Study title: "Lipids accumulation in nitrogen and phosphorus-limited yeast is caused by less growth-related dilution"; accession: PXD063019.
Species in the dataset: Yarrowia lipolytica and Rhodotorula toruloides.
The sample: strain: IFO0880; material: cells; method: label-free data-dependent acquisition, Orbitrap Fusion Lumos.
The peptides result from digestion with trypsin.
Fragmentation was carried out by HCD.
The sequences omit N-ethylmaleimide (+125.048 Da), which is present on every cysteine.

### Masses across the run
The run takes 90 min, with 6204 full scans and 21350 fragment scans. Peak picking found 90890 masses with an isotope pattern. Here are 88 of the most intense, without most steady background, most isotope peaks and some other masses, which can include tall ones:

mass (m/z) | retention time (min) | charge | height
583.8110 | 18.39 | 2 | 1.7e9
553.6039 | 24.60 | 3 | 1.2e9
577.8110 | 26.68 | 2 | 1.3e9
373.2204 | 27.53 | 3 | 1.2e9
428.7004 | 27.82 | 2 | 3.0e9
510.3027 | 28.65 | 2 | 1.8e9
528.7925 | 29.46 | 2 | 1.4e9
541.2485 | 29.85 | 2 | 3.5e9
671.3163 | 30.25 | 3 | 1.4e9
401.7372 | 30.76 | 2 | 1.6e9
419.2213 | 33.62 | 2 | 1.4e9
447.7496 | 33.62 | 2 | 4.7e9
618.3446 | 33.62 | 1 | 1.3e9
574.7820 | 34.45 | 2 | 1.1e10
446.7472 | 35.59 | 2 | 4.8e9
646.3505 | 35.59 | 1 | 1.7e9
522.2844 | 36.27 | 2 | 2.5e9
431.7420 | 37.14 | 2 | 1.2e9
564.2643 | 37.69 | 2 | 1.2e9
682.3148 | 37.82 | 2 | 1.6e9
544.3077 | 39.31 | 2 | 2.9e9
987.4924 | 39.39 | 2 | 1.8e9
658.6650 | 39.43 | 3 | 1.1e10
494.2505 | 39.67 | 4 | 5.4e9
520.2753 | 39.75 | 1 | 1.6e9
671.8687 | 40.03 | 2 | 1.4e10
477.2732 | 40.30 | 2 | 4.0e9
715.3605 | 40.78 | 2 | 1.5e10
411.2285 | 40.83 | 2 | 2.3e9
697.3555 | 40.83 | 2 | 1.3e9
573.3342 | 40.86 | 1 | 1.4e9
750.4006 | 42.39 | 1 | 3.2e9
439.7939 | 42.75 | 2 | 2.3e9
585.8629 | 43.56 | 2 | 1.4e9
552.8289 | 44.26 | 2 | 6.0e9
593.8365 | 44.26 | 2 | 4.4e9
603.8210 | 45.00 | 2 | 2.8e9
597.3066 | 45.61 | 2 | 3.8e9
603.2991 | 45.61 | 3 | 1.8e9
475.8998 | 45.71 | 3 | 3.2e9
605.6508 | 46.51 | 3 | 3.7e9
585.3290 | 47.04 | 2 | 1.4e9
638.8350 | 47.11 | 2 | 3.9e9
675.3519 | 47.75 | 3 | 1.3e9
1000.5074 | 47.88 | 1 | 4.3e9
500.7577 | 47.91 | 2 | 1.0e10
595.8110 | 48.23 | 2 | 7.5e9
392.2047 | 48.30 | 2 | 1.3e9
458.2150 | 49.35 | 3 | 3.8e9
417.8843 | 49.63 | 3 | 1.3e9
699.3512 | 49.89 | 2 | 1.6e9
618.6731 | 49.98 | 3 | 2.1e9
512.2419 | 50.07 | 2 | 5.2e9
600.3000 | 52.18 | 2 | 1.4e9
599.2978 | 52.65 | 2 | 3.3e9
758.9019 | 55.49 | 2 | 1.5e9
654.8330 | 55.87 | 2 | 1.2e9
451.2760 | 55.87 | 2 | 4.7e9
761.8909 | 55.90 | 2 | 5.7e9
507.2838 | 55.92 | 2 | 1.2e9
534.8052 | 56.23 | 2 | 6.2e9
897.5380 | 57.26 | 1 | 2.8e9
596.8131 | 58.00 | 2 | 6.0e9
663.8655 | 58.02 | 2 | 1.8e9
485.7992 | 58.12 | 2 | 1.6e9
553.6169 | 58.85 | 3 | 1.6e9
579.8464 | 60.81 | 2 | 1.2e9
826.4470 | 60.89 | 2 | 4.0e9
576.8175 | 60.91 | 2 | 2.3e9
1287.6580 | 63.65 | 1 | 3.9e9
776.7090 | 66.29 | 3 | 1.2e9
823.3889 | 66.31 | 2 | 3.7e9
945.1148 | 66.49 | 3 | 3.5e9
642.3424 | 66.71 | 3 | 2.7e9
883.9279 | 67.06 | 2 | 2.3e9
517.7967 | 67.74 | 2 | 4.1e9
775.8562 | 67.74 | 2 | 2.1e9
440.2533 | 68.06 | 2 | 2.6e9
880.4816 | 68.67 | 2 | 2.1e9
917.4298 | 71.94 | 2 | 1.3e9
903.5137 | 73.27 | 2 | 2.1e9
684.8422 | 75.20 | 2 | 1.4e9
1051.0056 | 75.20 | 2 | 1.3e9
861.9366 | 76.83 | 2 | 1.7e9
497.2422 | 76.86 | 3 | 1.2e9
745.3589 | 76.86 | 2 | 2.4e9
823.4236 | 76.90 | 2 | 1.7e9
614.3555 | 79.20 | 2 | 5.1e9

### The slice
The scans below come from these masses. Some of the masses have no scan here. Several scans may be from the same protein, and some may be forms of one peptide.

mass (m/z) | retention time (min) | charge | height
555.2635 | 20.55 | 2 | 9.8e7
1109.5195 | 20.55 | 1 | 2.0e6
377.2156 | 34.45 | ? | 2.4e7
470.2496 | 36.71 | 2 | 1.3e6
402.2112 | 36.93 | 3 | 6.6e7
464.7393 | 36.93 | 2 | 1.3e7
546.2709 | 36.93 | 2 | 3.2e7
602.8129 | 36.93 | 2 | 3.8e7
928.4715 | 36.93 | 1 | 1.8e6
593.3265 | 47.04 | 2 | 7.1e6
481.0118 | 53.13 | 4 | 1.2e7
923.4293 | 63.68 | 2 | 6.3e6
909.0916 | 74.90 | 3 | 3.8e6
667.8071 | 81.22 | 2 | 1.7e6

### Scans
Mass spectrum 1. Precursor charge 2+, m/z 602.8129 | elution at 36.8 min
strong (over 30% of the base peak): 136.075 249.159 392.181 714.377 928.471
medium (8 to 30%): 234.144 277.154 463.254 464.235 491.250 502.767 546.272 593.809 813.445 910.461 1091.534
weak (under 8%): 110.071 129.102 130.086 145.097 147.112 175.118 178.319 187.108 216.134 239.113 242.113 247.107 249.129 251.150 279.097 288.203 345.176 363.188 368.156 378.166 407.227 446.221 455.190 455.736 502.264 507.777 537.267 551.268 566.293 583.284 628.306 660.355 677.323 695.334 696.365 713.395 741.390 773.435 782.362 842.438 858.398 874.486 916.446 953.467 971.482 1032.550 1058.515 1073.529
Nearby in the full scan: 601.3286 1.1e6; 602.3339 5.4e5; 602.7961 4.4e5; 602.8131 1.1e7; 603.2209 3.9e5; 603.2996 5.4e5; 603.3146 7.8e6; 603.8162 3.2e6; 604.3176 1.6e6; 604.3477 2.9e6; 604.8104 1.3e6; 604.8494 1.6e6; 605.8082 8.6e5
Annotated peaks: y1 +K 147.11; y2 +S 234.14; y3 +E 363.19; y4 +T 464.24; y6 +IH 714.38; y7 +V 813.45; y7^2+ 407.23; y8 +D 928.47; y9 +Y 1091.53; y9^2+ 546.27; b2 +LY 277.15; b3 +D 392.18; b4 +V 491.25; b6 +IH 741.39; b7 +T 842.44; b8 +E 971.48; b9 +S 1058.52; y1-H2O 129.10; y1-NH3 130.09; y2-H2O 216.13; y3-H2O 345.18; y4-H2O 446.22; y5-H2O 583.28; y6-H2O 696.37; y8-H2O 910.46; y8-H2O^2+ 455.74; y9-H2O 1073.53; y9-H2O^2+ 537.27; b8-H2O 953.47; a2 249.16; a4 463.25; a6 713.40; parent-H2O^2+ 593.81; int. HT 239.11; int. IH 251.15; int. YD 279.10; int. HTE 368.16; int. YDV 378.17; int. HTES 455.19; Imm-H 110.07; Imm-Y 136.08
Candidate peptides:
1) LYDVIHTESK (prob. 99%)
Source protein: Negative regulator of the PHO system (Rt10032_c07g3125, A0A511KFF7)

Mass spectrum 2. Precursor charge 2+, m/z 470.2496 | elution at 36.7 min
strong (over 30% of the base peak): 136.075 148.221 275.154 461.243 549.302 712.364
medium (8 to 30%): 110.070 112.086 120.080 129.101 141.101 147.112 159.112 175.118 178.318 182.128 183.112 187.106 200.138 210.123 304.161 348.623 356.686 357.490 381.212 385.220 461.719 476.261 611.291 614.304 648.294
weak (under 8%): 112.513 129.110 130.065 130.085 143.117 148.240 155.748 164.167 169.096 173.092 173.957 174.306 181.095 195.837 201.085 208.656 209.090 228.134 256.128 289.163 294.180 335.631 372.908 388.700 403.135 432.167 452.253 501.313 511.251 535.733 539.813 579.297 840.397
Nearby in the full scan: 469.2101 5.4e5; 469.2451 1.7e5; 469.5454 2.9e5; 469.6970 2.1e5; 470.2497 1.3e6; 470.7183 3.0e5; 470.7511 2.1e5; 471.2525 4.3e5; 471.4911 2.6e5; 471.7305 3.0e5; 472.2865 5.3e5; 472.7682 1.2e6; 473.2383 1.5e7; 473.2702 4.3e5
Annotated peaks: y1 +K 147.11; y2 +F 294.18; y3 +S 381.21; y4 +A 452.25; y5 +P 549.30; y5^2+ 275.15; y6 +Y 712.36; y6^2+ 356.69; b2 +QV 228.13; y1-H2O 129.10; y1-NH3 130.09; b2-H2O 210.12; a2 200.14; parent-H2O^2+ 461.24; int. PA-CO 141.10; int. PA 169.10; int. PAS 256.13; Imm-F 120.08; Imm-Y 136.08
Candidate peptides:
1) QVYPASFK (prob. 99%)
Source protein: Glycoside hydrolase superfamily (AAT19DRAFT_9135, A0A2T0AJ65)

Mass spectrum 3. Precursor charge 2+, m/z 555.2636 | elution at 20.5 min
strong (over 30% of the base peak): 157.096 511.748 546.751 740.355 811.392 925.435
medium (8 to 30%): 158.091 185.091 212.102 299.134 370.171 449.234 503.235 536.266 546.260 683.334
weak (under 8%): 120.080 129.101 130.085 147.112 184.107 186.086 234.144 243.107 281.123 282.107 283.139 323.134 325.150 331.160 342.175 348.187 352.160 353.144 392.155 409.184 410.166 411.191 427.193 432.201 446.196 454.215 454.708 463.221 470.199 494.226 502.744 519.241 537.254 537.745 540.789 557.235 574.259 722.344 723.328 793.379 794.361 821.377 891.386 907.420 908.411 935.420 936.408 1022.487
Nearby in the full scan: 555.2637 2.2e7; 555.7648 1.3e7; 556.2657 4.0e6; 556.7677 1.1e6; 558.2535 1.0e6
Annotated peaks: y1 +K 147.11; y2 +S 234.14; y3 +N 348.19; y4 +T 449.23; y5 +S 536.27; y6 +F 683.33; y7 +G 740.36; y8 +A 811.39; y9 +N 925.44; y9^2+ 463.22; y10 +P 1022.49; y10^2+ 511.75; b2 +SP 185.09; b3 +N 299.13; b4 +A 370.17; b5 +G 427.19; b6 +F 574.26; y1-H2O 129.10; y1-NH3 130.09; y3-NH3 331.16; y5-NH3 519.24; y7-H2O 722.34; y7-NH3 723.33; y8-H2O 793.38; y8-NH3 794.36; y9-H2O 907.42; y9-NH3 908.41; y9-H2O^2+ 454.22; y9-NH3^2+ 454.71; y10-H2O^2+ 502.74; y10-NH3^2+ 503.24; b3-H2O 281.12; b3-NH3 282.11; b4-H2O 352.16; b4-NH3 353.14; b5-H2O 409.18; b5-NH3 410.17; b6-NH3 557.24; a2 157.10; a4 342.18; parent-H2O^2+ 546.26; parent-NH3^2+ 546.75; int. NA-CO 158.09; int. PN-CO 184.11; int. NA 186.09; int. PN 212.10; int. NAG 243.11; int. PNA 283.14; Imm-F 120.08
Candidate peptides:
1) SPNAGFSTNSK (prob. 99%)
Source protein: Glycoside hydrolase superfamily (AAT19DRAFT_9135, A0A2T0AJ65)

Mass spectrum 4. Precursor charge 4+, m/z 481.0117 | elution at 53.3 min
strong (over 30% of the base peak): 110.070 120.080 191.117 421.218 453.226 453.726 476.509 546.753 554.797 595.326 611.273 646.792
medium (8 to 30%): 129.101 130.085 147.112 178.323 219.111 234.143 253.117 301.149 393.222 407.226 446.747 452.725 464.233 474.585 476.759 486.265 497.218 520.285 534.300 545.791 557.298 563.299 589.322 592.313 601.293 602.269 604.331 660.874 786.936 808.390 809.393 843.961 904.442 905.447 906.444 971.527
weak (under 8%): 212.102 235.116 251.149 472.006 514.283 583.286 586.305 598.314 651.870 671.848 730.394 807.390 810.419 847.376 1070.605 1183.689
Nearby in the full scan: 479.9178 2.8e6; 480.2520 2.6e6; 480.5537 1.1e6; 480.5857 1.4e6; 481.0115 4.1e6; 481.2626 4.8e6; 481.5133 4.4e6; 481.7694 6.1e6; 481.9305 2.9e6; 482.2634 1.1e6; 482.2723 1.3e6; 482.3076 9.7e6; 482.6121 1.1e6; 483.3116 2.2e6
Relative to scan 1, this peptide measures about 716.41 Da heavier. Shared peaks include that scan's y1, y2, y4 and y7^2+.
Annotated peaks: y1 +K 147.11; y2 +S 234.14; y4 +TE 464.23; y5 +H 601.29; y5^2+ 301.15; y7^2+ +VI 407.23; y12^2+ 730.39; y13^2+ +I 786.94; y14^2+ +N 843.96; y15^3+ +P 595.33; y15^4+ 446.75; b2 +HP 235.12; b9^2+ 554.80; b10^2+ +V 604.33; b11^2+ +I 660.87; b13^3+ +HT 520.29; b14^3+ +E 563.30; b15^3+ +S 592.31; y1-H2O 129.10; y1-NH3 130.09; y5-H2O 583.29; y11-H2O^2+ 671.85; b9-H2O^2+ 545.79; b11-H2O^2+ 651.87; parent-H2O^4+ 476.51; parent-NH3^4+ 476.76; int. PN 212.10; int. IH 251.15; Imm-H 110.07
Candidate peptides:
1) HPNIVRLYDVIHTESK (prob. 99%)
Source protein: Negative regulator of the PHO system (Rt10032_c07g3125, A0A511KFF7)

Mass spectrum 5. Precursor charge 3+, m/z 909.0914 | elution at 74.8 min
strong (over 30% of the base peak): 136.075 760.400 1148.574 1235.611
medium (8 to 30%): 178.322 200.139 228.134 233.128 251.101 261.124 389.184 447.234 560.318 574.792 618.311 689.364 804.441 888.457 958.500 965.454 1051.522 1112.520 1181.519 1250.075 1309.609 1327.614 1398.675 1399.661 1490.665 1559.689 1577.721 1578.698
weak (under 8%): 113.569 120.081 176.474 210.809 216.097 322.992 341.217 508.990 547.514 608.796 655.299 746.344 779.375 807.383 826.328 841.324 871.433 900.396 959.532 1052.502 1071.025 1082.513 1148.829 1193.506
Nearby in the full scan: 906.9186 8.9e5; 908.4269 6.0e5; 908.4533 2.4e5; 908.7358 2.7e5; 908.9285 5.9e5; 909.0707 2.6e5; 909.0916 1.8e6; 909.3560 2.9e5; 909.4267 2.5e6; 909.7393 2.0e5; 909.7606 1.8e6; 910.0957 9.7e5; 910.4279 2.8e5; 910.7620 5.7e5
Annotated peaks: y4 447.23; y5 +I 560.32; y6 +E 689.36; y7 +A 760.40; y8 +Q 888.46; y9 +Y 1051.52; y10 +P 1148.57; y10^2+ 574.79; y11 +S 1235.61; y11^2+ 618.31; y12 +Y 1398.68; y14^2+ +SQ 807.38; b2 +NI 228.13; b3 +L 341.22; b7 779.38; b8 +W 965.45; b9 +F 1112.52; b11 +SQ 1327.61; b12 +Y 1490.67; b13 +S 1577.72; y8-NH3 871.43; b11-H2O 1309.61; b11-H2O^2+ 655.30; b13-H2O 1559.69; a2 200.14; int. SQ 216.10; int. PY-CO 233.13; int. YS 251.10; int. PY 261.12; int. PYQ 389.18; Imm-F 120.08; Imm-Y 136.08
Candidate peptides:
1) NILEN(deam)HGWFSQYSPYQAEISQGR (prob. 90%)
Source protein: glycine dehydrogenase (aminomethyl-transferring) (RHTO0S_05e06458g, A0A061B115)

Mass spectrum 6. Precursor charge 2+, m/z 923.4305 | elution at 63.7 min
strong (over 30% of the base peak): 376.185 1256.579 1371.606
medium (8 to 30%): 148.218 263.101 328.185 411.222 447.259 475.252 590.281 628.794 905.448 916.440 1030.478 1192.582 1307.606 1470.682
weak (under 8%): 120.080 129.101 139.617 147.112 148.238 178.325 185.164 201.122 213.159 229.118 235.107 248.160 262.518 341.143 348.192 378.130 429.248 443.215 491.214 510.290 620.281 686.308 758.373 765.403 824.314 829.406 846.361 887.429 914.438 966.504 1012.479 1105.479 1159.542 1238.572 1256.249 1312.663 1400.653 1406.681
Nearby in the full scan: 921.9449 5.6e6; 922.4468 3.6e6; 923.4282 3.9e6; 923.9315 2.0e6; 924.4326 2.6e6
Annotated peaks: y1 +K 147.11; y2 +T 248.16; y3 +Y 411.22; y4 +V 510.29; y6 +TM(ox) 758.37; y7 +A 829.41; y8 +S 916.44; y9 +N 1030.48; y11 +PE 1256.58; y11^2+ 628.79; y12 +D 1371.61; y12^2+ 686.31; y13 +V 1470.68; b2 +FD 263.10; b3 +L 376.19; b4 +V 475.25; b5 +D 590.28; y1-H2O 129.10; y9-H2O 1012.48; y11-CH4SO 1192.58; y11-H2O 1238.57; y11-NH3^2+ 620.28; y12-CH4SO 1307.61; y13-CH4SO 1406.68; a2 235.11; a3 348.19; a4 447.26; int. LV-CO 185.16; int. DL-CO 201.12; int. LV 213.16; int. DL 229.12; int. DLV 328.19; int. PEN 341.14; int. DLVD 443.22; Imm-F 120.08
Candidate peptides:
1) FDLVDPENSATM(ox)VYTK (prob. 99%)
Source protein: Glycoside hydrolase superfamily (AAT19DRAFT_9135, A0A2T0AJ65)

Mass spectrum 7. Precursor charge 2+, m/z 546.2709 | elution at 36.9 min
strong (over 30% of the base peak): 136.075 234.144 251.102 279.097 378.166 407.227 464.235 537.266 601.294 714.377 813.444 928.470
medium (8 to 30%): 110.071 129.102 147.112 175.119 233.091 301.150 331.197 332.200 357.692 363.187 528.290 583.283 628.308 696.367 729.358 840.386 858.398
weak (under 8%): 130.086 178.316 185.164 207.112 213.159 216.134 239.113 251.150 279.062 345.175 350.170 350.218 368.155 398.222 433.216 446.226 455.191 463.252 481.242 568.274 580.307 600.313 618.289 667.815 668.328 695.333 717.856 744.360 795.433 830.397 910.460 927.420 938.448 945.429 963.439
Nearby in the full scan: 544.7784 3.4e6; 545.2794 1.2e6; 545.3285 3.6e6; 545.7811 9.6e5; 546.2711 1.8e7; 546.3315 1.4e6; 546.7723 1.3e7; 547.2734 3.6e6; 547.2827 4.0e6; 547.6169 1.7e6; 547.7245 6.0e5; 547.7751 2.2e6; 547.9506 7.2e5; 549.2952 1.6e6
Against scan 1, this peptide measures about 113.08 Da lighter. The two peak together, so the shorter may have broken off the longer in the ion source. Shared peaks include that scan's y1, y2, y3, y4, y6, y7, y7^2+ and y8. Moved by the same mass: scan 1's b3 to 279.10 (b2 here), b4 to 378.17 (b3 here), b6 to 628.31 (b5 here), b7 to 729.36 (b6 here), b8 to 858.40 (b7 here).
Annotated peaks: y1 +K 147.11; y2 +S 234.14; y3 +E 363.19; y4 +T 464.24; y5 +H 601.29; y5^2+ 301.15; y6 +I 714.38; y6^2+ 357.69; y7 +V 813.44; y7^2+ 407.23; y8 +D 928.47; b2 +YD 279.10; b3 +V 378.17; b5 +IH 628.31; b6 +T 729.36; b7 +E 858.40; b8 +S 945.43; y1-H2O 129.10; y1-NH3 130.09; y2-H2O 216.13; y3-H2O 345.18; y4-H2O 446.23; y5-H2O 583.28; y6-H2O 696.37; y7-H2O 795.43; y7-H2O^2+ 398.22; y8-H2O 910.46; b7-H2O 840.39; b8-H2O 927.42; a2 251.10; a3 350.17; a5 600.31; a7 830.40; parent-H2O^2+ 537.27; int. VI-CO 185.16; int. VI 213.16; int. HT 239.11; int. IH 251.15; int. VIH 350.22; int. HTE 368.16; int. HTES 455.19; int. IHTE 481.24; Imm-H 110.07; Imm-Y 136.08
Candidate peptides:
1) YDVIHTESK (prob. 99%)
Source protein: Negative regulator of the PHO system (Rt10032_c07g3125, A0A511KFF7)

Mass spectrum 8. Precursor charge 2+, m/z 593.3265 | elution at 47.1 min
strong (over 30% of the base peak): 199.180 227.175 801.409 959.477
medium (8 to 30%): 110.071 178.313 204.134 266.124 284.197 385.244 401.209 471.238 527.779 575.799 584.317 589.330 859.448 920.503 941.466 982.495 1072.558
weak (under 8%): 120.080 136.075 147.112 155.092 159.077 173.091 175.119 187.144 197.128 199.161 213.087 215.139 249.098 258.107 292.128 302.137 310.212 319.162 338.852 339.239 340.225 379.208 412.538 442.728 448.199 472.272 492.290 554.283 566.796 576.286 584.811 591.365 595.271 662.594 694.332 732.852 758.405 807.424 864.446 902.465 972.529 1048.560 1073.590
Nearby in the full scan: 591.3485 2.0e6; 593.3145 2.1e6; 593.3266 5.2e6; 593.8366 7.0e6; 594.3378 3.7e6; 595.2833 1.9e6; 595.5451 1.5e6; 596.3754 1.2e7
Annotated peaks: y1 +R 175.12; y5 589.33; y7 +PD 801.41; y7^2+ 401.21; y8 +T 902.47; y9 +G 959.48; y10 +L 1072.56; b2 +IL 227.18; b3 +G 284.20; b4 +T 385.24; y8-H2O^2+ 442.73; y9-H2O 941.47; y9-H2O^2+ 471.24; y10-H2O^2+ 527.78; a2 199.18; parent-H2O^2+ 584.32; parent-NH3^2+ 584.81; int. GT 159.08; int. AT 173.09; int. TL-CO 187.14; int. TL-H2O 197.13; int. PD 213.09; int. TL 215.14; int. EAT 302.14
Candidate peptides:
1) ILGTPDEATLR (prob. 99%)
Source protein: Negative regulator of the PHO system (Rt10032_c07g3125, A0A511KFF7)

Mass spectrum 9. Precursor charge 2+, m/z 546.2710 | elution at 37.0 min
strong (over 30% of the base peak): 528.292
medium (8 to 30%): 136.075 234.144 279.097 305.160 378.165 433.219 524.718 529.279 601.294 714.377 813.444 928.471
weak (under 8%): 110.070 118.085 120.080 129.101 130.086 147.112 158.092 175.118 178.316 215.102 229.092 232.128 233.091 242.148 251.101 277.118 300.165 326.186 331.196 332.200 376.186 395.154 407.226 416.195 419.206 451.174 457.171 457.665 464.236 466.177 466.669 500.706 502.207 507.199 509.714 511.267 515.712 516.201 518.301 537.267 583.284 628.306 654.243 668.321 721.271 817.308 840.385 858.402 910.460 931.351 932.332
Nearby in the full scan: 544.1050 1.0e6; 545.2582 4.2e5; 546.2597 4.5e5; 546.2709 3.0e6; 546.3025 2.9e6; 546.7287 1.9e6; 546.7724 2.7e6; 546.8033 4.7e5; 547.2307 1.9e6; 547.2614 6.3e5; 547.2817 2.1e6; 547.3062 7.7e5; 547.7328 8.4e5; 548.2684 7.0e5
The same precursor as scan 7 and at about the same time. Recurring here: that scan's y1, y2, y4, y5, y6, y7, y7^2+ and y8.
Annotated peaks: y1 +K 147.11; y2 +S 234.14; y4 +TE 464.24; y5 +H 601.29; y6 +I 714.38; y7 +V 813.44; y7^2+ 407.23; y8 +D 928.47; b2 +YD 279.10; b3 +V 378.17; b5 +IH 628.31; b7 +TE 858.40; y1-H2O 129.10; y1-NH3 130.09; y5-H2O 583.28; y8-H2O 910.46; b7-H2O 840.39; a2 251.10; parent-H2O^2+ 537.27; Imm-H 110.07; Imm-Y 136.08
Candidate peptides:
1) YDVIHTESK (prob. 99%)
Source protein: Negative regulator of the PHO system (Rt10032_c07g3125, A0A511KFF7)

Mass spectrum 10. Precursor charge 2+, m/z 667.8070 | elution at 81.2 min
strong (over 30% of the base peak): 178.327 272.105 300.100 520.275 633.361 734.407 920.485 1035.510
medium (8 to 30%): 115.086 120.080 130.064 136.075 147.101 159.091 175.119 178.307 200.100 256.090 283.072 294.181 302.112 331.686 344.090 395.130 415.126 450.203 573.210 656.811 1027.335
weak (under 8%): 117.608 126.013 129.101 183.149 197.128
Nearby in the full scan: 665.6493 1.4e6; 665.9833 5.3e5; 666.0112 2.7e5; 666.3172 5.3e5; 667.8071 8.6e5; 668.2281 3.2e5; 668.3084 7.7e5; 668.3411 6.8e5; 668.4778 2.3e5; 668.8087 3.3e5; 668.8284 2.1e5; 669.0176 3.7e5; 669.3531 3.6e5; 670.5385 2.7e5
Annotated peaks: y2 +FK 294.18; y4 +PE 520.28; y5 +L 633.36; y6 +T 734.41; y7 +W 920.49; y8 +D 1035.51; b2 +AC 300.10; b3 +D 415.13; y1-H2O 129.10; a2 272.11; int. DW 302.11; int. CD 344.09; Imm-F 120.08; Imm-W 159.09
Candidate peptides:
1) ACDWTLPEFK (prob. 99%)
Source protein: Glycoside hydrolase superfamily (AAT19DRAFT_9135, A0A2T0AJ65)

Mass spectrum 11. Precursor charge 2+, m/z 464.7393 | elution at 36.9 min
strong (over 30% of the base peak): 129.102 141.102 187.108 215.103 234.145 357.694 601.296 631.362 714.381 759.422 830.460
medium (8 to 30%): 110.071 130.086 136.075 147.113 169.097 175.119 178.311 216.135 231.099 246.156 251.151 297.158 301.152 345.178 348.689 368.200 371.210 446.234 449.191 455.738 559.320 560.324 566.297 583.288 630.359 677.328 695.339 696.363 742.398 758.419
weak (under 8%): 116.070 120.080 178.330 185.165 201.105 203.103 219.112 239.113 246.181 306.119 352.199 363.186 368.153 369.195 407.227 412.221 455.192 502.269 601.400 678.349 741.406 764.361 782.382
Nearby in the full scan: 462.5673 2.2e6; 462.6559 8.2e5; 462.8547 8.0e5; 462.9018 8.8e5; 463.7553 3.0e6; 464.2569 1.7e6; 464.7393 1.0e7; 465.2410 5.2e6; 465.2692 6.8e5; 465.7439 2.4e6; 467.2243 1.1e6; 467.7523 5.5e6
Compared with scan 7, the neutral mass is about 163.06 Da lighter. The two peak together, so the shorter may have broken off the longer in the ion source. Recurring here: that scan's y1, y2, y3, y5, y5^2+, y6, y6^2+ and y7^2+. Shifted by that mass: scan 7's b3 to 215.10 (b2 here), b6 to 566.30 (b5 here), b7 to 695.34 (b6 here).
Annotated peaks: y1 +K 147.11; y2 +S 234.15; y3 +E 363.19; y5 +HT 601.30; y5^2+ 301.15; y6 +I 714.38; y6^2+ 357.69; y7^2+ +V 407.23; b2 +DV 215.10; b5 +IHT 566.30; b6 +E 695.34; y1-H2O 129.10; y1-NH3 130.09; y2-H2O 216.14; y3-H2O 345.18; y5-H2O 583.29; y6-H2O 696.36; y6-H2O^2+ 348.69; b6-H2O 677.33; b7-H2O 764.36; a2 187.11; parent-H2O^2+ 455.74; int. TE-CO 203.10; int. TE 231.10; int. HT 239.11; int. IH 251.15; int. IHT 352.20; int. HTES 455.19; Imm-H 110.07
Candidate peptides:
1) DVIHTESK (prob. 99%)
Source protein: Negative regulator of the PHO system (Rt10032_c07g3125, A0A511KFF7)

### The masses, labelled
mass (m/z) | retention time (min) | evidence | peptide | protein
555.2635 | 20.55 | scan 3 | SPNAGFSTNSK | Glycoside hydrolase superfamily (A0A2T0AJ65)
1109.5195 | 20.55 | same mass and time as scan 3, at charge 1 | SPNAGFSTNSK | Glycoside hydrolase superfamily (A0A2T0AJ65)
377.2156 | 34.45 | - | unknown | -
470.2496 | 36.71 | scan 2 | QVYPASFK | Glycoside hydrolase superfamily (A0A2T0AJ65)
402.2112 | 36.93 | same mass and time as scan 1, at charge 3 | LYDVIHTESK | Negative regulator of the PHO system (A0A511KFF7)
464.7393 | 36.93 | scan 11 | DVIHTESK | Negative regulator of the PHO system (A0A511KFF7)
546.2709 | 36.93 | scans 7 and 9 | YDVIHTESK | Negative regulator of the PHO system (A0A511KFF7)
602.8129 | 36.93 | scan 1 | LYDVIHTESK | Negative regulator of the PHO system (A0A511KFF7)
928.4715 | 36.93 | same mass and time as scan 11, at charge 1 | DVIHTESK | Negative regulator of the PHO system (A0A511KFF7)
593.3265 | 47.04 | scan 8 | ILGTPDEATLR | Negative regulator of the PHO system (A0A511KFF7)
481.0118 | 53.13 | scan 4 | HPNIVRLYDVIHTESK | Negative regulator of the PHO system (A0A511KFF7)
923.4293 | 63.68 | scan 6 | FDLVDPENSATM(ox)VYTK | Glycoside hydrolase superfamily (A0A2T0AJ65)
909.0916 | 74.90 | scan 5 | NILEN(deam)HGWFSQYSPYQAEISQGR | glycine dehydrogenase (aminomethyl-transferring) (A0A061B115)
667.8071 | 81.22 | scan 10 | ACDWTLPEFK | Glycoside hydrolase superfamily (A0A2T0AJ65)

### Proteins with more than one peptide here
- Scans 1, 4, 7, 8, 9 and 11: 5 peptides of Negative regulator of the PHO system (Rt10032_c07g3125, A0A511KFF7). These scans cover residues 58-73 and 217-227 of its 333 residues.
- Scans 2, 3, 6 and 10: 4 peptides of Glycoside hydrolase superfamily (AAT19DRAFT_9135, A0A2T0AJ65). These scans cover residues 23-30, 315-324, 456-466 and 516-531 of its 589 residues.